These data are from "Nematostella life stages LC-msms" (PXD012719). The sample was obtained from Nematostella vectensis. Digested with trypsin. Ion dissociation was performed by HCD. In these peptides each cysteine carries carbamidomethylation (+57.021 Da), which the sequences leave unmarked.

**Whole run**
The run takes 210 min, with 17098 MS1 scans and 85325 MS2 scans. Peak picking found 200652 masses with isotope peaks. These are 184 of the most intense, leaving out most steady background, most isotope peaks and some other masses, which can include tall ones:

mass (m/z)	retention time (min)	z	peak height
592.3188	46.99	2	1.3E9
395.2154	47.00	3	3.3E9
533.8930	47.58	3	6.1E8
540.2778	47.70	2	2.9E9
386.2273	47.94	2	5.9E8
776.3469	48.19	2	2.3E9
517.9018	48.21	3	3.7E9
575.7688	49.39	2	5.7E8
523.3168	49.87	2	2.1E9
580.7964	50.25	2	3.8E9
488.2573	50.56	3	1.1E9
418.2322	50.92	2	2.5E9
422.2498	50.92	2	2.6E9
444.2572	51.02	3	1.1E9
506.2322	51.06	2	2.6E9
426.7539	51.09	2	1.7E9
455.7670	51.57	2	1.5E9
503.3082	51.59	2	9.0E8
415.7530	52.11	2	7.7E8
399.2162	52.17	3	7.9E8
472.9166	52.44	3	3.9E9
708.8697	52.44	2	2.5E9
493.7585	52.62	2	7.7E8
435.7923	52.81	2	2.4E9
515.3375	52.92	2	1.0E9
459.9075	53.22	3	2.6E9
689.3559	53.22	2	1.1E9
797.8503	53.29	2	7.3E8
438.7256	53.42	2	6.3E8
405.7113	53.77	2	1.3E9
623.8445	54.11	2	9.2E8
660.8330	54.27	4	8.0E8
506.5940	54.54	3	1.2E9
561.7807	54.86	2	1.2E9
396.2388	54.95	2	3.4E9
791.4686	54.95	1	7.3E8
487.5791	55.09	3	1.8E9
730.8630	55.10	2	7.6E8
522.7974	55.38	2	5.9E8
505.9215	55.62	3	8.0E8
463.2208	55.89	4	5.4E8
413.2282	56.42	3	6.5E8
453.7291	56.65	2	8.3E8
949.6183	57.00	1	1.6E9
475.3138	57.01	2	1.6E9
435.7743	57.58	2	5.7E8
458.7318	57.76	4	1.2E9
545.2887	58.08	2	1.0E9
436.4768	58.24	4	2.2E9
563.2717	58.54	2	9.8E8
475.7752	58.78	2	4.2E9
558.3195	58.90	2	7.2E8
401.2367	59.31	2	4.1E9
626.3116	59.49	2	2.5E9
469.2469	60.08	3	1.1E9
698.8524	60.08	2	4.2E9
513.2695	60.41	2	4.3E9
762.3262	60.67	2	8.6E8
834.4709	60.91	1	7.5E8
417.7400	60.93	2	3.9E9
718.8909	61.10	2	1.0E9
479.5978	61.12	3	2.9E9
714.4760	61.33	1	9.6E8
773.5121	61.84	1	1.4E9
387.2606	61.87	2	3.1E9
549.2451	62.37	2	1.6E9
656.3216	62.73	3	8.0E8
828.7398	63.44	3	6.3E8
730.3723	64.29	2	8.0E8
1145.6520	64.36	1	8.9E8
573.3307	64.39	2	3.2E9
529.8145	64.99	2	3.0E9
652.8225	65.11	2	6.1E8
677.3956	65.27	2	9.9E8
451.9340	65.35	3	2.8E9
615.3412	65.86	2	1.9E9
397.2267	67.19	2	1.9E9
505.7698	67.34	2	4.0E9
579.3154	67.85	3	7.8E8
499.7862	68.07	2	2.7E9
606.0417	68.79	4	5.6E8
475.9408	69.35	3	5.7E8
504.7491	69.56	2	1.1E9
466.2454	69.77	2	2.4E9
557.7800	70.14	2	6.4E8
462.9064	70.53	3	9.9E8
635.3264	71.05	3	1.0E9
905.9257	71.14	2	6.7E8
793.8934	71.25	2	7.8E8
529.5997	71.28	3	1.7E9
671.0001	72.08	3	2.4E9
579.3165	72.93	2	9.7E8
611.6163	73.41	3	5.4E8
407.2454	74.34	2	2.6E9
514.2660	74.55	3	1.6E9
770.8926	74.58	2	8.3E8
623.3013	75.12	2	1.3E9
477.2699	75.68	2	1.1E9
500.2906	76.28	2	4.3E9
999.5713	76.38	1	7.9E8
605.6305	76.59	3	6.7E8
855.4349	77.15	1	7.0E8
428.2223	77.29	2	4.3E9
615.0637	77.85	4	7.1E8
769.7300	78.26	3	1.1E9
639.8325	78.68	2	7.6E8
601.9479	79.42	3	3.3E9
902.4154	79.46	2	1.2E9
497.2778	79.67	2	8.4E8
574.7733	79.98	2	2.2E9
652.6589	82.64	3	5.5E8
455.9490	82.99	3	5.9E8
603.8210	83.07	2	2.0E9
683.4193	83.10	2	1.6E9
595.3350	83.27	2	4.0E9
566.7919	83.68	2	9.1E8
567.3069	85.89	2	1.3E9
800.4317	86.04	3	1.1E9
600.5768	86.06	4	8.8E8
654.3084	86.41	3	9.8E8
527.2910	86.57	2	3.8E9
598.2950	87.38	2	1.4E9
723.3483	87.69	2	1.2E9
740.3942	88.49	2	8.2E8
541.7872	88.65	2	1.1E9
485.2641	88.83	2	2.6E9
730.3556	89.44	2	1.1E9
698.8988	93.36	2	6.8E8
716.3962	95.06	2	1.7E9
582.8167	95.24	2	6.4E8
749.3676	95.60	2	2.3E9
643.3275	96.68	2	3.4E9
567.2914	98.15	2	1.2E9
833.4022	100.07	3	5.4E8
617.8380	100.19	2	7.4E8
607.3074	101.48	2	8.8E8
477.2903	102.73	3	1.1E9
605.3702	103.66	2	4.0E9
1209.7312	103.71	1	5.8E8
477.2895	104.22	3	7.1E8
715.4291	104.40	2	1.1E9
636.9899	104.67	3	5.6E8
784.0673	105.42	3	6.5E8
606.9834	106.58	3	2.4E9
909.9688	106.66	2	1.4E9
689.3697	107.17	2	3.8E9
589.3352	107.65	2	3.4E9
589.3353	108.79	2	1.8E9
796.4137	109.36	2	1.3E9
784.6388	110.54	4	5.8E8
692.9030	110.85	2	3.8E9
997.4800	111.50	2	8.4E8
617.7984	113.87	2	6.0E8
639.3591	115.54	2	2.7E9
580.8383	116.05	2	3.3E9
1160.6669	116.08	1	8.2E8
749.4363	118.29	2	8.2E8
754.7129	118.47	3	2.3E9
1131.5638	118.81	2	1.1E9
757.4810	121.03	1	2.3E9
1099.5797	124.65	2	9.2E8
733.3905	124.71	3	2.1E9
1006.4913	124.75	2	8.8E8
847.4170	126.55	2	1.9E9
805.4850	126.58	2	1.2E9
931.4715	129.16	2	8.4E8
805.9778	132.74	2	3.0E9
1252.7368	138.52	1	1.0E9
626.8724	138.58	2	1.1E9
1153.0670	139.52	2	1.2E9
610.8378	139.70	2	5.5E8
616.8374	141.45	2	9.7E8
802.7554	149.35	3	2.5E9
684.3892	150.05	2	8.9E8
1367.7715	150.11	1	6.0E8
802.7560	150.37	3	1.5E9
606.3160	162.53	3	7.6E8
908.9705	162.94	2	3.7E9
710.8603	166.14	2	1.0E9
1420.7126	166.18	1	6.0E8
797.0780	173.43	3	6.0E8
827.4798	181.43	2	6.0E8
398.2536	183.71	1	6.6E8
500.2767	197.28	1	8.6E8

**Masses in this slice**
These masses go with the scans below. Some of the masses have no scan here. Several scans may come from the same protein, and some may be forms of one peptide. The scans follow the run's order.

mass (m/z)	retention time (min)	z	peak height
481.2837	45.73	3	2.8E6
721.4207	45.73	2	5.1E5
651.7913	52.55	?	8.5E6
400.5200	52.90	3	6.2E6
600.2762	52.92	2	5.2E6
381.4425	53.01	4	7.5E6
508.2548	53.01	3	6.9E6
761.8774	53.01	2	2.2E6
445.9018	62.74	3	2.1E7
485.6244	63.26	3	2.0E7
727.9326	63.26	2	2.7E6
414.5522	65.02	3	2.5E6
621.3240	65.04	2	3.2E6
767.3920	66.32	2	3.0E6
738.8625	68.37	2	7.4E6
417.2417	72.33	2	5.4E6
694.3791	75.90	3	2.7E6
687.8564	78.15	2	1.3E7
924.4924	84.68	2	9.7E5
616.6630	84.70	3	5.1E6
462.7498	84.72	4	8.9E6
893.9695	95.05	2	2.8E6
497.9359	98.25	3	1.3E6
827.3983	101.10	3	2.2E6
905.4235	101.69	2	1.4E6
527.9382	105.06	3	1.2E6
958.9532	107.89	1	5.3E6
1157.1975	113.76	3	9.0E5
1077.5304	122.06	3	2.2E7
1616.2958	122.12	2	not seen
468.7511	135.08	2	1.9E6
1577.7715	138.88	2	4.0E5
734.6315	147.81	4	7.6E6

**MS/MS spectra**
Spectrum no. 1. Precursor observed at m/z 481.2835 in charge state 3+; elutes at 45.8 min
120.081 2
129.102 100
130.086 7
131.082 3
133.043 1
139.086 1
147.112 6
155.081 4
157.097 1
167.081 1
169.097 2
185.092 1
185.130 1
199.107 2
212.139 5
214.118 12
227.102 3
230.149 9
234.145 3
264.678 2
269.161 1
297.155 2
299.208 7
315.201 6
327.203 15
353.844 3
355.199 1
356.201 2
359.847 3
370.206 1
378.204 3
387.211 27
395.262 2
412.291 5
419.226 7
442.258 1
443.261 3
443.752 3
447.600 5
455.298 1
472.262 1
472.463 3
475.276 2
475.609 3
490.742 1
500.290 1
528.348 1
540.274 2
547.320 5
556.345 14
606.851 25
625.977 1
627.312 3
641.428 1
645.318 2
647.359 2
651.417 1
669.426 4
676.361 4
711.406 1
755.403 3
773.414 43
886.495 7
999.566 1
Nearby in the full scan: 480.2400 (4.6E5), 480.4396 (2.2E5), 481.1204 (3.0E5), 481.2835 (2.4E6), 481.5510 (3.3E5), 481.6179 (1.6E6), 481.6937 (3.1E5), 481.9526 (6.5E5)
Likeliest peptide: TKGGVLLPEKGQSK, 0.99
Assignments: {"y1-H2O": 129.102, "y1-NH3": 130.086, "y1": 147.112, "internal GV": 157.097, "internal PE-CO": 199.107, "b2-H2O": 212.139, "internal GGV": 214.118, "internal PE": 227.102, "b2": 230.149, "y2": 234.145, "b3-H2O": 269.161, "internal GGVL": 327.203, "internal PEK": 355.199, "y7-H2O++": 378.204, "y7++": 387.211, "y4": 419.226, "b5": 443.261, "y8++": 443.752, "y13+++": 447.600, "precursor-H2O+++": 475.276, "precursor-NH3+++": 475.609, "y9++": 500.290, "a6": 528.348, "internal PEKGQ": 540.274, "y5": 547.320, "b6": 556.345, "y12++": 606.851, "internal PEKGQS": 627.312, "b7-H2O": 651.417, "b7": 669.426, "y6": 676.361, "y7-H2O": 755.403, "y7": 773.414, "y8": 886.495}

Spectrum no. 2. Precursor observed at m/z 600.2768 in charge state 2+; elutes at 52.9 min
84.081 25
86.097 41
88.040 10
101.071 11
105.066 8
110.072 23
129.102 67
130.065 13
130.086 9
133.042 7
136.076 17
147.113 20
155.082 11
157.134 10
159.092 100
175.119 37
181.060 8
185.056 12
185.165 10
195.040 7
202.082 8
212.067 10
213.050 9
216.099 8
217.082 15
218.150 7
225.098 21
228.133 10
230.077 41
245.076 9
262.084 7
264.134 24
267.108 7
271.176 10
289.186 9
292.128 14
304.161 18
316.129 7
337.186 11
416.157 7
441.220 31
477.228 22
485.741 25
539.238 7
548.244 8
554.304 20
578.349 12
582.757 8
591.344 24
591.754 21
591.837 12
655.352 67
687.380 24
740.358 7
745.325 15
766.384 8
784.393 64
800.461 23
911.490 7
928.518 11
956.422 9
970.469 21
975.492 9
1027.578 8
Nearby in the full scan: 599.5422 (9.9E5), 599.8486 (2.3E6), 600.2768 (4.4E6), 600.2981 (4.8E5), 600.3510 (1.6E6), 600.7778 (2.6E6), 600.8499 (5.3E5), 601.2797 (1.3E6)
Likeliest peptide: DNWETLHER, 0.99
Assignments: {"imm(L/I)": 86.097, "a1": 88.040, "imm(H)": 110.072, "imm(W)": 159.092, "y1": 175.119, "a2": 202.082, "b2-H2O": 212.067, "b2-NH3": 213.050, "b2": 230.077, "internal HE": 267.108, "y2": 304.161, "internal WE": 316.129, "b3": 416.157, "y3": 441.220, "y7-NH3++": 477.228, "y7++": 485.741, "y4": 554.304, "y5": 655.352, "y6-H2O": 766.384, "y6": 784.393, "y7": 970.469}

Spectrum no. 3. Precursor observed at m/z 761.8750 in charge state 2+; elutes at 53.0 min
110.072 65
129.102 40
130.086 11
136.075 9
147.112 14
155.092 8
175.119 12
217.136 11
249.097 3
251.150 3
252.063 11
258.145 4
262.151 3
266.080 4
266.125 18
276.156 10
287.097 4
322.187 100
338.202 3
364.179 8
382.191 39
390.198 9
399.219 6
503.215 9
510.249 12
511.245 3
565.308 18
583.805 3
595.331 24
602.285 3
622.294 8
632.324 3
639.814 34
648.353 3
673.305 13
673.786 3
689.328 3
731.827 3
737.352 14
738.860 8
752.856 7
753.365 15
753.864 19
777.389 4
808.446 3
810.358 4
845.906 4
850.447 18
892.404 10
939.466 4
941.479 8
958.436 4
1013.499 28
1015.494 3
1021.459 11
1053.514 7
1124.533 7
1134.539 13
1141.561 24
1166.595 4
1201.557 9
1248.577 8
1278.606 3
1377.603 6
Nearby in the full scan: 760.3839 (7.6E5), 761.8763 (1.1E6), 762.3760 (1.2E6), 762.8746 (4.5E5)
Likeliest peptide: MLHQYIGDKDFR, 0.99
Assignments: {"imm(H)": 110.072, "imm(Y)": 136.075, "y1": 175.119, "a2": 217.136, "internal LH": 251.150, "internal HQ": 266.125, "y2": 322.187, "b3-H2O": 364.179, "b3": 382.191, "b4": 510.249, "y4": 565.308, "y10++": 639.814, "b5": 673.305, "y6": 737.352, "precursor-NH3++": 753.365, "precursor-NH3++ iso1": 753.864, "y7": 850.447, "b8": 958.436, "y8": 1013.499, "y9-NH3": 1124.533, "y9": 1141.561, "b10": 1201.557, "y10": 1278.606}

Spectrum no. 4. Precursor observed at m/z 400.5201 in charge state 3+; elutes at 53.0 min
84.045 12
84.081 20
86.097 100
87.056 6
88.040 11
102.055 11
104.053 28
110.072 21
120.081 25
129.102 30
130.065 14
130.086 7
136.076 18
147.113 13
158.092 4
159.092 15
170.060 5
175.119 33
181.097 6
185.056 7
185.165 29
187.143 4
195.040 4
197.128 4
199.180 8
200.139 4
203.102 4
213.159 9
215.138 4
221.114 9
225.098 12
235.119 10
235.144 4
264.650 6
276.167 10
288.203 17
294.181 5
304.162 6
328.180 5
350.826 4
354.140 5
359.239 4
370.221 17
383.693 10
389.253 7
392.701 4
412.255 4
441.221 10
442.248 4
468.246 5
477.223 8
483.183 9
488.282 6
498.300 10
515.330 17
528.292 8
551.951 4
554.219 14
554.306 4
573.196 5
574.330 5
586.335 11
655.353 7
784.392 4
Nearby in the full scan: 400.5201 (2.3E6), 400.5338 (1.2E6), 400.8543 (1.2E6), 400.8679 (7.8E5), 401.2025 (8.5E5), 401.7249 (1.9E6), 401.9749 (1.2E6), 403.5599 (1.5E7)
The same neutral mass as scan 2, in a different charge state and at about the same time. Shared peaks include scan 2's y1, y2, y3, y4, y5 and y6.
Likeliest peptide: DNWETLHER, 0.99
Assignments: {"imm(E-H2O)": 84.045, "imm(L/I)": 86.097, "imm(N)": 87.056, "a1": 88.040, "imm(E)": 102.055, "imm(H)": 110.072, "y1-NH3": 158.092, "imm(W)": 159.092, "y1": 175.119, "y3++": 221.114, "y2": 304.162, "y5++": 328.180, "y6-H2O++": 383.693, "y6++": 392.701, "y3": 441.221, "y7-NH3++": 477.223, "y4": 554.306, "y5": 655.353, "y6": 784.392}

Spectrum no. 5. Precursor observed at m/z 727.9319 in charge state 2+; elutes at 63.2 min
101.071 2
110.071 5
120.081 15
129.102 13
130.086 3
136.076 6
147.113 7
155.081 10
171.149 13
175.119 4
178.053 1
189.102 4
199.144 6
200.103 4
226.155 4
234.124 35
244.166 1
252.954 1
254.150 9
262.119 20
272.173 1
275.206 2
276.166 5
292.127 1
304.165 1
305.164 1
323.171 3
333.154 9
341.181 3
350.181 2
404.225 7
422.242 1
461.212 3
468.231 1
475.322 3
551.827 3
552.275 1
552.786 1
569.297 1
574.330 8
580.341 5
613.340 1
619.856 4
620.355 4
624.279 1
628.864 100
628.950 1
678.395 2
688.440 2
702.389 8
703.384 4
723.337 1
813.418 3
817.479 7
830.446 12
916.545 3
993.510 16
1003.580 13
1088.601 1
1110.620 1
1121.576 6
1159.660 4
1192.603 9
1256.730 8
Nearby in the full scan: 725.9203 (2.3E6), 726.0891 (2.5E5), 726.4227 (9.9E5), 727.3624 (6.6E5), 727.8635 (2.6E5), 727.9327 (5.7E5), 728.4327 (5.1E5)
Likeliest peptide: VVPGVSVENVSLKK, 0.99
Assignments: {"y1-H2O": 129.102, "y1-NH3": 130.086, "y1": 147.113, "internal PG": 155.081, "a2": 171.149, "b2": 199.144, "internal VPG": 254.150, "y2": 275.206, "internal PGVS": 341.181, "y4": 475.322, "y10++": 551.827, "internal PGVSVE": 569.297, "y11++": 580.341, "y12-H2O++": 619.856, "y12-NH3++": 620.355, "y12++": 628.864, "y13++": 678.395, "y6": 688.440, "y7": 817.479, "y8": 916.545, "y9": 1003.580, "y11": 1159.660, "y12": 1256.730}

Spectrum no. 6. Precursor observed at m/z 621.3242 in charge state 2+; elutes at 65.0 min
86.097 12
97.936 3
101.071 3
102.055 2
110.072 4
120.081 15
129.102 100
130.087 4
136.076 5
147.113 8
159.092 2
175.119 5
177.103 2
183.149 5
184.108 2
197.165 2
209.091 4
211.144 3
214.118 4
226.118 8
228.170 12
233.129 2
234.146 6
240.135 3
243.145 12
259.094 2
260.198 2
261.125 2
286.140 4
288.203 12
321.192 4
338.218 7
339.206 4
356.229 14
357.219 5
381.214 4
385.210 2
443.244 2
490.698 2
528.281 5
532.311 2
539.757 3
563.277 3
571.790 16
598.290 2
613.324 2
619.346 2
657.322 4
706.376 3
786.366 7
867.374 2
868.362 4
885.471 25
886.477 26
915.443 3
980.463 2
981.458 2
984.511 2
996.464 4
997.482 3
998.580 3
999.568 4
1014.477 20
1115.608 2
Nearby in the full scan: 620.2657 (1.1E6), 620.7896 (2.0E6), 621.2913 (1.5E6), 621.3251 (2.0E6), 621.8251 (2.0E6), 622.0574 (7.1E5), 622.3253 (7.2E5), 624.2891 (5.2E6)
Likeliest peptide: VKEVEEFFSK, 0.99
Assignments: {"imm(E)": 102.055, "imm(F)": 120.081, "y1-H2O": 129.102, "y1-NH3": 130.087, "y1": 147.113, "b2-NH3": 211.144, "b2": 228.170, "y2": 234.146, "b3-H2O": 339.206, "y3": 381.214, "y4": 528.281, "b9-NH3++": 539.757, "y9-NH3++": 563.277, "y9++": 571.790, "y5": 657.322, "y6": 786.366, "y8-H2O": 996.464, "y8": 1014.477}

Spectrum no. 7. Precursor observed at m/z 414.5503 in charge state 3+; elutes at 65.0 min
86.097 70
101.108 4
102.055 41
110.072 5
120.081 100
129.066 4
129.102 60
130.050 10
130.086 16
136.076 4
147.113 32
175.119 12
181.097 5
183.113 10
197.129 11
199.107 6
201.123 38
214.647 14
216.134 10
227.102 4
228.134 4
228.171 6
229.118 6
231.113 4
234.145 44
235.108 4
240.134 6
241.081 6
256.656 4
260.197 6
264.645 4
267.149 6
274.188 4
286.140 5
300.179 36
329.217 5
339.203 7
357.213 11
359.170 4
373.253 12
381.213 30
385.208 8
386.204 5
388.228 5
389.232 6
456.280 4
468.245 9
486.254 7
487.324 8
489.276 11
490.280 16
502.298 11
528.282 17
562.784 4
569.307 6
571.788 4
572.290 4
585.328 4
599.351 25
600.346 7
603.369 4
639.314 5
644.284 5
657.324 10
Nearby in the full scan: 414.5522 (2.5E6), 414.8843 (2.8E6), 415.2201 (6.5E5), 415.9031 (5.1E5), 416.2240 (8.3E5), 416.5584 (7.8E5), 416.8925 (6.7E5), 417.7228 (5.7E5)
Same neutral mass as scan 6, at another charge and at about the same time. Shared peaks include scan 6's b2, y1, y2, y3, y4, y5 and y9++.
Likeliest peptide: VKEVEEFFSK, 0.99
Assignments: {"imm(K)": 101.108, "imm(E)": 102.055, "imm(F)": 120.081, "y1-H2O": 129.102, "y1-NH3": 130.086, "y1": 147.113, "y2-H2O": 216.134, "b2": 228.171, "y2": 234.145, "y4++": 264.645, "a3": 329.217, "b3-H2O": 339.203, "b3": 357.213, "y3": 381.213, "b4": 456.280, "internal KEVE": 486.254, "y4": 528.282, "y9-H2O++": 562.784, "y9++": 571.788, "y9++ iso1": 572.290, "b5": 585.328, "y5-H2O": 639.314, "y5": 657.324}

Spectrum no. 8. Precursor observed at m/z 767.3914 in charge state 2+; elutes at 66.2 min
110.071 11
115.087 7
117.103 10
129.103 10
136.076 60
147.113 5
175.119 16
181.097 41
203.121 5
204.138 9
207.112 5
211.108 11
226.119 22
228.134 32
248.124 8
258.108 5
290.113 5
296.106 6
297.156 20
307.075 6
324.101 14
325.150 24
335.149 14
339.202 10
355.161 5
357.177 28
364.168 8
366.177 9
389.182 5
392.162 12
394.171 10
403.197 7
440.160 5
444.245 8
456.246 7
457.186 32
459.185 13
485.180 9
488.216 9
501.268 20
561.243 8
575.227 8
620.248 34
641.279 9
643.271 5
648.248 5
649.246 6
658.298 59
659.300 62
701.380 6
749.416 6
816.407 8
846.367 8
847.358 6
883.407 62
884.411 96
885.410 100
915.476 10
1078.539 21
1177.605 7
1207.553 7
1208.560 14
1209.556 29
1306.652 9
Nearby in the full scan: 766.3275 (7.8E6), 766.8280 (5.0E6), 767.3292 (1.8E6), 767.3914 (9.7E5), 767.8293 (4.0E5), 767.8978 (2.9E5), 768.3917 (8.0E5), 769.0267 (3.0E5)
Likeliest peptide: VQEVYVDTVGPAEK, 0.99
Assignments: {"y1-H2O": 129.103, "imm(Y)": 136.076, "y1": 147.113, "b2-NH3": 211.108, "internal GPA": 226.119, "b2": 228.134, "internal GPAE": 355.161, "b3": 357.177, "y4": 444.245, "b4": 456.246, "y5": 501.268, "y7": 701.380, "y8": 816.407, "y9": 915.476, "y10": 1078.539, "y11": 1177.605, "y12": 1306.652}

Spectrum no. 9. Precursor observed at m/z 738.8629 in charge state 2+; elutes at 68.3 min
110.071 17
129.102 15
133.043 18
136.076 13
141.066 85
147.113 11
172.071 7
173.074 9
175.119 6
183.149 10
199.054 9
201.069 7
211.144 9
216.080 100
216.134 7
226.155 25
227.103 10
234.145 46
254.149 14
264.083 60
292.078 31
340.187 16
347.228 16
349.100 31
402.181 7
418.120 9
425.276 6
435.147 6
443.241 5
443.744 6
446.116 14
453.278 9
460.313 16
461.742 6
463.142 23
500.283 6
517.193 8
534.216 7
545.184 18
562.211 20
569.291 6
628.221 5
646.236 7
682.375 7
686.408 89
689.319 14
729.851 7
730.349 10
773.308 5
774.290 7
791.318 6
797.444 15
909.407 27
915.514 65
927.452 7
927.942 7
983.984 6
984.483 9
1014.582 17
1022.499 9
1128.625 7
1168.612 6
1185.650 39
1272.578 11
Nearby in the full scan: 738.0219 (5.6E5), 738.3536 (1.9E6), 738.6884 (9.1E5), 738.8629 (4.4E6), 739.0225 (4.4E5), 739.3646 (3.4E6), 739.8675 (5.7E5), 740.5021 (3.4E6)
Likeliest peptide: CMGNVTQPELISK, 0.99
Assignments: {"y1-H2O": 129.102, "a1": 133.043, "y1": 147.113, "internal GN": 172.071, "y2-H2O": 216.134, "internal PE": 227.103, "y2": 234.145, "a2": 264.083, "b2": 292.078, "internal PEL": 340.187, "y3": 347.228, "b3": 349.100, "internal MGNV": 402.181, "a4": 435.147, "b4-NH3": 446.116, "y4": 460.313, "b4": 463.142, "a5": 534.216, "b5-NH3": 545.184, "b5": 562.211, "b6-NH3": 646.236, "y6": 686.408, "precursor-H2O++": 729.851, "precursor-NH3++": 730.349, "b7-H2O": 773.308, "b7-NH3": 774.290, "b7": 791.318, "y7-NH3": 797.444, "y8": 915.514, "y9": 1014.582, "y10": 1128.625, "y11-NH3": 1168.612, "y11": 1185.650}

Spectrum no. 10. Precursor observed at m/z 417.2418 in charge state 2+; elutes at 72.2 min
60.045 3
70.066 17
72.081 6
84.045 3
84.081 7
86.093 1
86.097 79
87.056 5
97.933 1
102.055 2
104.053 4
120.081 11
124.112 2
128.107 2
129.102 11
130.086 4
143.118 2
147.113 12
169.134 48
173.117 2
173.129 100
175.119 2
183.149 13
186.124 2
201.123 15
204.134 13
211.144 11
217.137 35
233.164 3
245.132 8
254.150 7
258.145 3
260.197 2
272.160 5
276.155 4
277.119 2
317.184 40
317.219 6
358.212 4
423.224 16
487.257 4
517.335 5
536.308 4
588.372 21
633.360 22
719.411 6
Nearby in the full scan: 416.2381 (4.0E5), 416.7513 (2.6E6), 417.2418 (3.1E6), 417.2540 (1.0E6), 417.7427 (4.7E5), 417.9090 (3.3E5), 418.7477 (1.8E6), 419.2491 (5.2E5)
Likeliest peptide: SLPIFEK, 0.98
Assignments: {"a1": 60.045, "imm(P)": 70.066, "imm(E-H2O)": 84.045, "imm(K-NH3)": 84.081, "imm(L/I)": 86.097, "imm(E)": 102.055, "imm(F)": 120.081, "y1-H2O": 129.102, "y1-NH3": 130.086, "y1": 147.113, "a2": 173.129, "internal LP-CO": 183.149, "b2": 201.123, "internal LP": 211.144, "y2-H2O": 258.145, "y2": 276.155, "internal FE": 277.119, "y5++": 317.184, "internal PIF": 358.212, "y3": 423.224, "internal PIFE": 487.257, "y4": 536.308, "y5": 633.360}
Likely also present: LMASLLGK (2+), giving y2 204.134, b2 245.132, y3 317.219, y5 517.335, y6 588.372, y7 719.411

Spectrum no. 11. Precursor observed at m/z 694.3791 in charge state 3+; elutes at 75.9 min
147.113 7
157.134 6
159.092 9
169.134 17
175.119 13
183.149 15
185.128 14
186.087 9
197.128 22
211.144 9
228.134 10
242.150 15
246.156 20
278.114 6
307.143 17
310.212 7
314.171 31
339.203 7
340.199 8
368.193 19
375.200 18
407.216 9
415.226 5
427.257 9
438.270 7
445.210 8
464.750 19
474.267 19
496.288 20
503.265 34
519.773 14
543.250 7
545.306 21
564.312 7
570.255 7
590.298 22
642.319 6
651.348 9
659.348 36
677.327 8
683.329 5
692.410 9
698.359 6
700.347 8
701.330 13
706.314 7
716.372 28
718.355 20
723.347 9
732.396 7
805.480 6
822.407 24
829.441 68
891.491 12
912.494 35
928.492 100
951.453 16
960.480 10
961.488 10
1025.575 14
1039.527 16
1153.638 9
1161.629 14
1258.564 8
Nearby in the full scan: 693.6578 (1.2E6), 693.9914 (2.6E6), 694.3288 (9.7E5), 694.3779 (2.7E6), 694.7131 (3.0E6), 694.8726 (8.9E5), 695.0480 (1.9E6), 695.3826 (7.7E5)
Likeliest peptide: GYKPGGGVPVIQPIQSPVCK, 0.75
Assignments: {"y1": 147.113, "internal VP-CO": 169.134, "internal PI-CO": 183.149, "internal VP": 197.128, "internal PI": 211.144, "internal IQ": 242.150, "y2": 307.143, "internal PVI": 310.212, "internal IQP": 339.203, "internal KPGG": 340.199, "internal PGGGV": 368.193, "b9++": 407.216, "internal PVIQ": 438.270, "y8++": 464.750, "b5": 503.265, "y9-H2O++": 519.773, "y5": 590.298, "b8-H2O": 698.359, "y6-H2O": 700.347, "y6-NH3": 701.330, "b8": 716.372, "y6": 718.355, "b10": 912.494, "y8": 928.492, "b11": 1025.575, "y9-NH3": 1039.527, "b12": 1153.638}

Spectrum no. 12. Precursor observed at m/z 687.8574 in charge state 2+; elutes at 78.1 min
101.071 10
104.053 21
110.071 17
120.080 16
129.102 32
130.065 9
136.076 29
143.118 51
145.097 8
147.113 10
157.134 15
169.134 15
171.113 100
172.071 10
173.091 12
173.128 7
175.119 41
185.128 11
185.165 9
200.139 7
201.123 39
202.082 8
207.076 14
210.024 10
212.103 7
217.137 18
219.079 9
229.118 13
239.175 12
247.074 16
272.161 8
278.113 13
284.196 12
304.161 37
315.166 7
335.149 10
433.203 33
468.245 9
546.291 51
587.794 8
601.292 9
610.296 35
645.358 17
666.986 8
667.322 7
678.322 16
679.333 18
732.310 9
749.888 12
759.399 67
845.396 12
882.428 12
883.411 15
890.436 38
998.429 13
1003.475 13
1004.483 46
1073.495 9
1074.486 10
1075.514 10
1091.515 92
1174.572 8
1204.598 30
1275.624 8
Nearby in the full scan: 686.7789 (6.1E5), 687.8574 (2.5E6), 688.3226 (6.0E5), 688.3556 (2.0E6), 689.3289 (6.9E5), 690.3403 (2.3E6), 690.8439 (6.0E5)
Likeliest peptide: VALSNMNVIEER, 0.99
Assignments: {"imm(M)": 104.053, "a2": 143.118, "internal AL-CO": 157.134, "b2": 171.113, "internal LS-CO": 173.128, "y1": 175.119, "internal AL": 185.128, "internal LS": 201.123, "internal SN": 202.082, "internal ALS": 272.161, "b3": 284.196, "y2": 304.161, "internal LSN": 315.166, "y3": 433.203, "b5-NH3": 468.245, "y4": 546.291, "y5": 645.358, "y6": 759.399, "y7": 890.436, "y8": 1004.483, "y9-H2O": 1073.495, "y9-NH3": 1074.486, "y9": 1091.515, "y10": 1204.598, "y11": 1275.624}

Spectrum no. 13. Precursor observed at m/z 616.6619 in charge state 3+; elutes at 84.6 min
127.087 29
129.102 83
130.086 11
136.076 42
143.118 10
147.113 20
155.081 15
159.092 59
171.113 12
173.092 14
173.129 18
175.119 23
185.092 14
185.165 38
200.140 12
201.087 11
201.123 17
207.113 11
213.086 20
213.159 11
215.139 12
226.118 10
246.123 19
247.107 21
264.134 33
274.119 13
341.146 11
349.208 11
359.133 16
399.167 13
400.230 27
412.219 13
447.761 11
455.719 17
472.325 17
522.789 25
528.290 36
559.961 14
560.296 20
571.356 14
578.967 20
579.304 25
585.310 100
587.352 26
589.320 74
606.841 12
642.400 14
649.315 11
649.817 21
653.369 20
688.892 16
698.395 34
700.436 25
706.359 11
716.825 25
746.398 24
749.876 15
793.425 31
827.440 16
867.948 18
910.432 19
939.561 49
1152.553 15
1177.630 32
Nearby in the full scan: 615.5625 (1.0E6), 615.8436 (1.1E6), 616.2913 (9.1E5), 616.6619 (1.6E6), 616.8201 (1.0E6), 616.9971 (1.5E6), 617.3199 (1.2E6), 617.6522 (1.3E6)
Likeliest peptide: LGWDAKPGEGHLDALLR, 0.99
Assignments: {"a2": 143.118, "imm(W)": 159.092, "b2": 171.113, "y1": 175.119, "internal PGEG": 341.146, "internal GWD": 359.133, "internal DAKP": 412.219, "y8++": 447.761, "y4": 472.325, "y15+++": 559.961, "y15+++ iso1": 560.296, "y16+++": 578.967, "y16+++ iso1": 579.304, "y5": 587.352, "y11++": 589.320, "y12++": 653.369, "y13++": 688.892, "y6": 700.436, "y14++": 746.398, "y16++": 867.948, "y11": 1177.630}

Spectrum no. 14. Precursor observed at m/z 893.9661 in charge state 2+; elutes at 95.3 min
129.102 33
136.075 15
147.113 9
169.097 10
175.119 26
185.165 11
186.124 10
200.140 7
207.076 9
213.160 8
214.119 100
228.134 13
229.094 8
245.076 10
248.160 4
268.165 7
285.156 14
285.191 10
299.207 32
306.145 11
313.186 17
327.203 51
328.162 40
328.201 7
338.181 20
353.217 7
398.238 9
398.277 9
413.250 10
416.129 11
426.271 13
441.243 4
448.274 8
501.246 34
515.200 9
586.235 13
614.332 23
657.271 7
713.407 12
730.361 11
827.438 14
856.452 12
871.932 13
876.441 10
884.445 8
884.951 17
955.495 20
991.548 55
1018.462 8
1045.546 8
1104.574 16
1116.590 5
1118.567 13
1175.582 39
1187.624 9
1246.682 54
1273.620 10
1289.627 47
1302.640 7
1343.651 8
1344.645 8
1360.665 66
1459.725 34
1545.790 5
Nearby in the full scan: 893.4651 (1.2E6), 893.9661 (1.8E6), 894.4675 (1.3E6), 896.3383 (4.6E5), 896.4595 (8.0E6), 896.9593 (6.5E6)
Likeliest peptide: GGVIVANGYQNVIYYR as its M+1 isotope, 0.90
Assignments: {"imm(Y)": 136.075, "y1": 175.119, "internal VI-CO": 185.165, "a3": 186.124, "internal VI": 213.160, "b3": 214.119, "internal VAN": 285.156, "a4": 299.207, "b4": 327.203, "y2": 338.181, "internal IVAN": 398.238, "a5": 398.277, "b5": 426.271, "y3": 501.246, "y4": 614.332, "y5": 713.407, "y12++": 730.361, "y6": 827.438, "y15-NH3++": 856.452, "precursor-NH3++": 884.951, "y7": 955.495, "y8": 1118.567, "y9": 1175.582, "y10": 1289.627, "y11-NH3": 1343.651, "y11-NH3 iso1": 1344.645, "y11": 1360.665, "y12": 1459.725}

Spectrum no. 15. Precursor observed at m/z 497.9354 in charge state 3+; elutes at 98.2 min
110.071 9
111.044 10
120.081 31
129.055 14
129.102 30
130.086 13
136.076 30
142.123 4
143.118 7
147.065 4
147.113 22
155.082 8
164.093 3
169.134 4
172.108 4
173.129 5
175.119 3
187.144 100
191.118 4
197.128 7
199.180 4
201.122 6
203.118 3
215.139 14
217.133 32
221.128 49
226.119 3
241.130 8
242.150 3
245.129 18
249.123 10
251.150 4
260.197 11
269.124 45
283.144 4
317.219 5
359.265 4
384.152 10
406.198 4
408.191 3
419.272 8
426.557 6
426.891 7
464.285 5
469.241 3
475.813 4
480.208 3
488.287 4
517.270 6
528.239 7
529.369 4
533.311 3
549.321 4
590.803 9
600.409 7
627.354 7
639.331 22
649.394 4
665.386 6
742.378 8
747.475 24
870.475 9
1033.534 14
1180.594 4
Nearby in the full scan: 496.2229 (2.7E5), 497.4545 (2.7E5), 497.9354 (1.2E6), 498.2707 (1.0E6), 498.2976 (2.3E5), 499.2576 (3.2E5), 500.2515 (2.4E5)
Likeliest peptide: TLPFYKDYFGIK, 0.99
Assignments: {"imm(F)": 120.081, "y1-H2O": 129.102, "y1-NH3": 130.086, "imm(Y)": 136.076, "y1": 147.113, "a2": 187.144, "b2-H2O": 197.128, "b2": 215.139, "internal PF-CO": 217.133, "internal PF": 245.129, "y2": 260.197, "y3": 317.219, "internal PFY": 408.191, "y10+++": 426.557, "y10+++ iso1": 426.891, "y4": 464.285, "y8++": 517.270, "y9++": 590.803, "y5": 627.354, "y10++": 639.331, "y6": 742.378, "y7": 870.475, "y8": 1033.534, "y9": 1180.594}

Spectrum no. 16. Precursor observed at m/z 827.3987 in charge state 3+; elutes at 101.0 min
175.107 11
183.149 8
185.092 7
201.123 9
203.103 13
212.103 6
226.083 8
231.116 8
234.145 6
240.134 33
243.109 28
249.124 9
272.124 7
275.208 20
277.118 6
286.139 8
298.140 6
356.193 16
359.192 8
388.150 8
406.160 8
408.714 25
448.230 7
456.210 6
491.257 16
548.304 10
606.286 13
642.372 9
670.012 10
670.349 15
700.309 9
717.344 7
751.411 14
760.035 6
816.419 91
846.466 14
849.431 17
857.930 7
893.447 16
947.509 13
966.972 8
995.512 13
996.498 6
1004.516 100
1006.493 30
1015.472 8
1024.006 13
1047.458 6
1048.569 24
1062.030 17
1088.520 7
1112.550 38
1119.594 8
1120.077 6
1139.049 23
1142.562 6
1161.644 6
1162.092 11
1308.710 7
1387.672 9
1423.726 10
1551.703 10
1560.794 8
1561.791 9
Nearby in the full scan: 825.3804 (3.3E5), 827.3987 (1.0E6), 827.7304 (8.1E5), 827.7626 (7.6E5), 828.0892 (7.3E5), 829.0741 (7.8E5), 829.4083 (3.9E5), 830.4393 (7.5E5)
Likeliest peptide: TTTENFASEEKVKEVEEFFSK as its M+1 isotope, 0.90
Assignments: {"a2": 175.107, "b2-H2O": 185.092, "b2": 203.103, "y2": 234.145, "b3-H2O": 286.139, "y14++": 857.930, "y15++": 893.447, "y16++": 966.972, "y17++": 1024.006, "y18++": 1088.520, "y19++": 1139.049, "y9": 1142.562}

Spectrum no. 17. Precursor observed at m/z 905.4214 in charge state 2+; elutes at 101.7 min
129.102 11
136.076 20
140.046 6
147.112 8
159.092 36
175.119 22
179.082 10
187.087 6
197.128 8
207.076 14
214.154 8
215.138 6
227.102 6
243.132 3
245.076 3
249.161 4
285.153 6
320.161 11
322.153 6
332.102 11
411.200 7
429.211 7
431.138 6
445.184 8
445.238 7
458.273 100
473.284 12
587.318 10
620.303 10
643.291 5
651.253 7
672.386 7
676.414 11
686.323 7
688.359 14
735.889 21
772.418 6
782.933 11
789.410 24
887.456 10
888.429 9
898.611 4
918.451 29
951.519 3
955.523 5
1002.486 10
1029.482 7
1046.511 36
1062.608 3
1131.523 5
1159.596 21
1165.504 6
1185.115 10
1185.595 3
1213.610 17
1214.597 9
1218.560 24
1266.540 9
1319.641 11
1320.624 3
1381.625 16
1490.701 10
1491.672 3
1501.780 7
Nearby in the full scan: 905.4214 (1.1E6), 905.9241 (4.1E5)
Likeliest peptide: ELWYSEDDEAVANLR, 0.99
Assignments: {"imm(Y)": 136.076, "imm(W)": 159.092, "y1": 175.119, "a2": 215.138, "b2": 243.132, "internal VAN": 285.153, "b3-H2O": 411.200, "b3": 429.211, "internal DDEA": 431.138, "y4": 473.284, "y7": 772.418, "y8": 887.456, "y9": 1002.486, "y10": 1131.523, "y11": 1218.560, "y12": 1381.625}

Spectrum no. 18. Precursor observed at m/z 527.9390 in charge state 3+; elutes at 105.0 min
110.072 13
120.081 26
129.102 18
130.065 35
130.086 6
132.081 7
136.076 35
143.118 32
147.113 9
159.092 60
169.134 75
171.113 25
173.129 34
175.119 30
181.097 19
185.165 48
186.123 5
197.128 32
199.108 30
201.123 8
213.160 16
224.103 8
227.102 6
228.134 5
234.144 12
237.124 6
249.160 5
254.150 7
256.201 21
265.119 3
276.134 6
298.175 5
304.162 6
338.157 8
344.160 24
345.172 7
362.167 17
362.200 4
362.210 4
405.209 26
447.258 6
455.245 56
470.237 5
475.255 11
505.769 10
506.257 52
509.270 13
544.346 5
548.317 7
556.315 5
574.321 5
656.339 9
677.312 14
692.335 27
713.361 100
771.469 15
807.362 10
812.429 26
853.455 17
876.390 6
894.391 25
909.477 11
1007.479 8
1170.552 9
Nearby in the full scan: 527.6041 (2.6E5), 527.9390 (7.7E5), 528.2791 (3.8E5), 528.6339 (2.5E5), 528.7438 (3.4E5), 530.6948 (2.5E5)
Likeliest peptide: VLPTYLSDWTTER as its M+1 isotope, 0.99
Assignments: {"imm(Y)": 136.076, "imm(W)": 159.092, "y1": 175.119, "a2": 185.165, "b2": 213.160, "y2": 304.162, "y5-NH3++": 338.157, "y3": 405.209, "internal LPTY": 475.255, "y4": 506.257, "b5-H2O": 556.315, "b5": 574.321, "internal PTYLSD": 677.312, "y5": 692.335, "y6": 807.362, "y7-H2O": 876.390, "y7": 894.391, "y8": 1007.479, "y9": 1170.552}

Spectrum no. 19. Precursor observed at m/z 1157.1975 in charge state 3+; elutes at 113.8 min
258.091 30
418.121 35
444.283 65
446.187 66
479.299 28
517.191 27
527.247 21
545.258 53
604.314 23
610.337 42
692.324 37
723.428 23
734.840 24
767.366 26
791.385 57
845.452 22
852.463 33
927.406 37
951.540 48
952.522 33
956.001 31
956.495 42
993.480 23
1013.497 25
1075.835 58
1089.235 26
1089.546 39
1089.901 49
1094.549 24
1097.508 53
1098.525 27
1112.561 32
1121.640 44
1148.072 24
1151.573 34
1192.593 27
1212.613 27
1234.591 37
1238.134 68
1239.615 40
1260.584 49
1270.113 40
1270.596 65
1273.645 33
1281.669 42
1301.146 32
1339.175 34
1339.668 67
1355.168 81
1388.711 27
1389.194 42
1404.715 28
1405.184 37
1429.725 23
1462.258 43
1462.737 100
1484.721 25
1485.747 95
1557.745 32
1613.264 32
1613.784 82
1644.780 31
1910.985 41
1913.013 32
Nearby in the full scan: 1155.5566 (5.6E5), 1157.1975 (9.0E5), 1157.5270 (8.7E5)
Likeliest peptide: NEPCCVGIDEAGRGPVLGPMVYGICYCPLSK as its M+1 isotope, 0.65 or N[Deamidated]EPCCVGIDEAGRGPVLGPMVYGICYCPLSK, 0.35
Either deamidation, or the instrument picked a heavier isotope.
Assignments (first sequence): {"internal PCC": 418.121, "y4": 444.283, "internal PCCV": 517.191, "y5": 604.314, "y6": 767.366, "y7": 927.406, "y29+++": 1075.835, "y9": 1097.508, "y20++": 1112.561, "y21++": 1148.072, "y22++": 1212.613, "y10": 1260.584, "y23++": 1270.113, "y25++": 1355.168, "y26++": 1404.715, "y27++": 1484.721, "y29++": 1613.264, "y14": 1644.780}

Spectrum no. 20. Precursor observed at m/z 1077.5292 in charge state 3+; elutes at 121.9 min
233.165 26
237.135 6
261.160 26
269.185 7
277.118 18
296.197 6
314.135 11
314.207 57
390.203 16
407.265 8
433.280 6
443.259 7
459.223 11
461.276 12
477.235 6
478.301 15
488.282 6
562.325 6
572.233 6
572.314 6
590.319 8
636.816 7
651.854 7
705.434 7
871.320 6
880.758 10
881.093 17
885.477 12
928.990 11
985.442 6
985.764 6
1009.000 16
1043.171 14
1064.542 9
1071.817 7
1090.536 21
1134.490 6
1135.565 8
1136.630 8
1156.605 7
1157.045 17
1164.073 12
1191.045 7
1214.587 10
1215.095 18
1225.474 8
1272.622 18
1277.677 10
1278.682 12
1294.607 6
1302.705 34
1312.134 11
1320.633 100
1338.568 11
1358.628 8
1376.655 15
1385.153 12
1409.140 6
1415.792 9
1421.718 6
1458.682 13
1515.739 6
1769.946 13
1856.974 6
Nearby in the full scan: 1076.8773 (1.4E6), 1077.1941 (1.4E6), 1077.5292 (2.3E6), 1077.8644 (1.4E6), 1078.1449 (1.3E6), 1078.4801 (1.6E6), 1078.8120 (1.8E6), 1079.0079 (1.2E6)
Likeliest peptide: SILFEPDTFYCSPQELPNKEEGAVAFLK as its M+1 isotope, 0.99
Assignments: {"internal LF-CO": 233.165, "internal LF": 261.160, "internal FE": 277.118, "b3-H2O": 296.197, "internal PDT": 314.135, "b3": 314.207, "internal LFE": 390.203, "y3": 407.265, "a4": 433.280, "b4-H2O": 443.259, "b4": 461.276, "y4": 478.301, "a5": 562.325, "b5-H2O": 572.314, "b5": 590.319, "y12++": 651.854, "y7": 705.434, "y16++": 885.477, "y17++": 928.990, "y18++": 1009.000, "y19++": 1090.536, "y20++": 1164.073, "y21++": 1214.587, "y21++ iso1": 1215.095, "y12": 1302.705, "y23-NH3++": 1312.134, "y23++": 1320.633, "b24++": 1376.655, "y24++": 1385.153, "y13": 1415.792, "y25++": 1458.682, "y16": 1769.946, "y17": 1856.974}

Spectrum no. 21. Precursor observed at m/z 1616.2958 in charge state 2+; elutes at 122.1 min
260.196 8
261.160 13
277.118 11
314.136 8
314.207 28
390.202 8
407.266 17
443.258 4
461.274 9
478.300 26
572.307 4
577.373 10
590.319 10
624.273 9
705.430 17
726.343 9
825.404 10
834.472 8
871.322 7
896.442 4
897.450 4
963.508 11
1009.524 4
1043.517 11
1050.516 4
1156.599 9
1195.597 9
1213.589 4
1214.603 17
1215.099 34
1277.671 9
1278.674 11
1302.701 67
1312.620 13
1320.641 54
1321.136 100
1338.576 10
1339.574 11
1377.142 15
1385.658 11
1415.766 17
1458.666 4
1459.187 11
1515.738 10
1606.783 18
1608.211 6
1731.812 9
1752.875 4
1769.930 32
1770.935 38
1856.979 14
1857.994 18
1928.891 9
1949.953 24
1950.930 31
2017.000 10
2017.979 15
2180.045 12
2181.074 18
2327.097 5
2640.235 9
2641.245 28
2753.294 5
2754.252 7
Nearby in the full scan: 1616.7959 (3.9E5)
Likeliest peptide: SILFEPDTFYCSPQELPNKEEGAVAFLK as its M+2 isotope, 0.80 or SILFEPDTFYCSPQ[Deamidated]ELPNKEEGAVAFLK as its M+1 isotope, 0.20
Either deamidation, or the instrument picked a heavier isotope.
Assignments (first sequence): {"y2": 260.196, "internal LF": 261.160, "internal FE": 277.118, "internal PDT": 314.136, "b3": 314.207, "internal LFE": 390.202, "y3": 407.266, "b4-H2O": 443.258, "b4": 461.274, "y4": 478.300, "b5-H2O": 572.307, "y5": 577.373, "b5": 590.319, "y7": 705.430, "y8": 834.472, "y9": 963.508, "b9": 1050.516, "b10": 1213.589, "y21++": 1214.603, "y21++ iso1": 1215.099, "y12": 1302.701, "y23++": 1320.641, "y23++ iso1": 1321.136, "y13": 1415.766, "y25++": 1458.666, "precursor-NH3++": 1606.783, "y16": 1769.930, "y16 iso1": 1770.935, "y17": 1856.979, "y17 iso1": 1857.994, "y18": 2017.000, "y19": 2180.045, "y20": 2327.097, "y23": 2640.235, "y23 iso1": 2641.245}

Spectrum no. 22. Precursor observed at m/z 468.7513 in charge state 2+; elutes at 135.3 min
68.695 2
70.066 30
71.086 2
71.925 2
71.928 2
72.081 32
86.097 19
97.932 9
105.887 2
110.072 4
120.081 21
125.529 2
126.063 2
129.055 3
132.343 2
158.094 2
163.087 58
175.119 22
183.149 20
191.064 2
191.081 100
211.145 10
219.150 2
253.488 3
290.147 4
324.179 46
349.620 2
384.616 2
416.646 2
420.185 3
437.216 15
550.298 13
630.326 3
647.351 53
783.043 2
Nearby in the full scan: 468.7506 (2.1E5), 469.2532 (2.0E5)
Likeliest peptide: [Carbamyl]-FVPLFDR, 0.90
Assignments: {"imm(P)": 70.066, "imm(V)": 72.081, "imm(L/I)": 86.097, "imm(F)": 120.081, "y1-NH3": 158.094, "a1": 163.087, "y1": 175.119, "internal PL-CO": 183.149, "b1": 191.081, "internal PL": 211.145, "b2": 290.147, "y5++": 324.179, "y3-NH3": 420.185, "y3": 437.216, "y4": 550.298, "y5-NH3": 630.326, "b5": 647.351}

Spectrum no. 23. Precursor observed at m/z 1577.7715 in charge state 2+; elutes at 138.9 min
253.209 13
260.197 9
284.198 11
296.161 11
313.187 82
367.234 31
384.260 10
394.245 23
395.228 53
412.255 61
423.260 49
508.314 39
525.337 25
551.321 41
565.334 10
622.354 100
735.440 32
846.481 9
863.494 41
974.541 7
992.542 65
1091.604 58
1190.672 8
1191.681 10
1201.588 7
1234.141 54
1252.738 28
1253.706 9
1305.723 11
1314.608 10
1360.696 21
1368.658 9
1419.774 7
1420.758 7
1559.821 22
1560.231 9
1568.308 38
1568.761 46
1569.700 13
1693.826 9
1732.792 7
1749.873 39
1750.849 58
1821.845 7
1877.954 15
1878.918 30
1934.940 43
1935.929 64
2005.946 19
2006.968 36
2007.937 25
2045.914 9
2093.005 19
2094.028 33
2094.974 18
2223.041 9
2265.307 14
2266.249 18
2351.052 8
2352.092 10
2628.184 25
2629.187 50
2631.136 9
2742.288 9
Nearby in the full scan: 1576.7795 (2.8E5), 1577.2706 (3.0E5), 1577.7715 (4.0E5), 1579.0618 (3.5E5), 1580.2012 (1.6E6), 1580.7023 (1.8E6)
Likeliest peptide: QALVIGGYEESAGGAGNCNN[Deamidated]VVEQLAQYLK as its M+1 isotope, 0.40 or QALVIGGYEESAGGAGNCN[Deamidated]NVVEQLAQYLK as its M+1 isotope, 0.25 or QALVIGGYEESAGGAGN[Deamidated]CNNVVEQLAQYLK as its M+1 isotope, 0.15 or QALVIGGYEESAGGAGNCNNVVEQLAQYLK as its M+2 isotope, 0.10
Either deamidation, or the instrument picked a heavier isotope.
Assignments (first sequence): {"y2": 260.197, "internal ALV": 284.198, "b3-NH3": 296.161, "b3": 313.187, "a4": 384.260, "b4-H2O": 394.245, "b4-NH3": 395.228, "b4": 412.255, "y3": 423.260, "b5-NH3": 508.314, "b5": 525.337, "y4": 551.321, "b6-NH3": 565.334, "y5": 622.354, "y6": 735.440, "y7-NH3": 846.481, "y7": 863.494, "y8-H2O": 974.541, "y8": 992.542, "y9": 1091.604, "y10": 1190.672, "y10 iso1": 1191.681, "b12-NH3": 1201.588, "y11": 1305.723, "precursor-NH3++": 1568.761, "y14": 1693.826, "y15": 1750.849, "y17": 1878.918, "y18": 1935.929, "y19": 2006.968, "b21-NH3": 2045.914, "y20": 2094.028, "y21": 2223.041, "y22": 2352.092, "y25": 2629.187, "y26": 2742.288}

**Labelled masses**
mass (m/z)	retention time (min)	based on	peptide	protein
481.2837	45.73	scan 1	TKGGVLLPEKGQSK	10 kDa heat shock protein, mitochondrial (A7RHS8)
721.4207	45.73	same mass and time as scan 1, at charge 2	TKGGVLLPEKGQSK	10 kDa heat shock protein, mitochondrial (A7RHS8)
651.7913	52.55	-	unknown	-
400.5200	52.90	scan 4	DNWETLHER	Aminopeptidase (A7RUV9)
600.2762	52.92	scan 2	DNWETLHER	Aminopeptidase (A7RUV9)
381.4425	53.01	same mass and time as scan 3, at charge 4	MLHQYIGDKDFR	Aminopeptidase (A7RUV9)
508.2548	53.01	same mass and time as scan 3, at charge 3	MLHQYIGDKDFR	Aminopeptidase (A7RUV9)
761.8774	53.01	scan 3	MLHQYIGDKDFR	Aminopeptidase (A7RUV9)
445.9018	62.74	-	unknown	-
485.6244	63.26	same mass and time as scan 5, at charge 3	VVPGVSVENVSLKK	Apoptosis-inducing factor 1, mitochondrial (A7RFR9)
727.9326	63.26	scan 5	VVPGVSVENVSLKK	Apoptosis-inducing factor 1, mitochondrial (A7RFR9)
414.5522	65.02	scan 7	VKEVEEFFSK	Aminopeptidase (A7RUV9)
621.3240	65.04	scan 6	VKEVEEFFSK	Aminopeptidase (A7RUV9)
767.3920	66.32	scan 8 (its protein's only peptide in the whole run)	VQEVYVDTVGPAEK	Ribonuclease (A7SEB2) (rests on one peptide)
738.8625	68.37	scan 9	CMGNVTQPELISK	Aminopeptidase (A7RUV9)
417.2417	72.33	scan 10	SLPIFEK	Apoptosis-inducing factor 1, mitochondrial (A7RFR9)
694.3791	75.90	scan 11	GYKPGGGVPVIQPIQSPVCK (uncertain)	-
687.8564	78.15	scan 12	VALSNMNVIEER	Aminopeptidase (A7RUV9)
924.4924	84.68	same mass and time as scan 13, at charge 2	LGWDAKPGEGHLDALLR	Aminopeptidase (A7RUV9)
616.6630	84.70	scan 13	LGWDAKPGEGHLDALLR	Aminopeptidase (A7RUV9)
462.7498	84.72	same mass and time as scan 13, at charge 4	LGWDAKPGEGHLDALLR	Aminopeptidase (A7RUV9)
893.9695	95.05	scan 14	GGVIVANGYQNVIYYR as its M+1 isotope	3-keto-disaccharide hydrolase domain-containing protein (A7SQ30)
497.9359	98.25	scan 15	TLPFYKDYFGIK	Aminopeptidase (A7RUV9)
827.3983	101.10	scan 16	TTTENFASEEKVKEVEEFFSK as its M+1 isotope	Aminopeptidase (A7RUV9)
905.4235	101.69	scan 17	ELWYSEDDEAVANLR	Apoptosis-inducing factor 1, mitochondrial (A7RFR9)
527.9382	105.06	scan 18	VLPTYLSDWTTER as its M+1 isotope	Apoptosis-inducing factor 1, mitochondrial (A7RFR9)
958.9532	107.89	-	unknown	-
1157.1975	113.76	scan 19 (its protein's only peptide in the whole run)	NEPCCVGIDEAGRGPVLGPMVYGICYCPLSK as its M+1 isotope (uncertain)	Ribonuclease (A7SEB2) (rests on one peptide)
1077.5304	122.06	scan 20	SILFEPDTFYCSPQELPNKEEGAVAFLK as its M+1 isotope	Apoptosis-inducing factor 1, mitochondrial (A7RFR9)
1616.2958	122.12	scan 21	SILFEPDTFYCSPQELPNKEEGAVAFLK as its M+2 isotope (uncertain)	Apoptosis-inducing factor 1, mitochondrial (A7RFR9)
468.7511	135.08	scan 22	[Carbamyl]-FVPLFDR	10 kDa heat shock protein, mitochondrial (A7RHS8)
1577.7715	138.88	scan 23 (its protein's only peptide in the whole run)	QALVIGGYEESAGGAGNCNN[Deamidated]VVEQLAQYLK as its M+1 isotope (uncertain)	Profilin (A7SIX3) (rests on one peptide)
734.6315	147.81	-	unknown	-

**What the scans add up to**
- Scans 1 and 22: 2 peptides of 10 kDa heat shock protein, mitochondrial (NEMVEDRAFT_v1g178050, A7RHS8). These scans cover residues 8-14 and 26-39 of its 102 residues.
- Scans 2, 3, 4, 6, 7, 9, 12, 13, 15 and 16: 8 peptides of Aminopeptidase (NEMVEDRAFT_v1g240852, A7RUV9). These scans cover residues 166-177, 243-254, 399-410, 641-657, 733-745, 783-791 and 804-824 of its 864 residues.
- Scans 5, 10, 17, 18, 20 and 21: 5 peptides of Apoptosis-inducing factor 1, mitochondrial (NEMVEDRAFT_v1g79630, A7RFR9). These scans cover residues 69-83, 93-120, 157-163, 234-246 and 254-267 of its 501 residues.
- Scans 8 and 19: 2 peptides of Ribonuclease (NEMVEDRAFT_v1g210941, A7SEB2). These scans cover residues 26-56 and 137-150 of its 569 residues.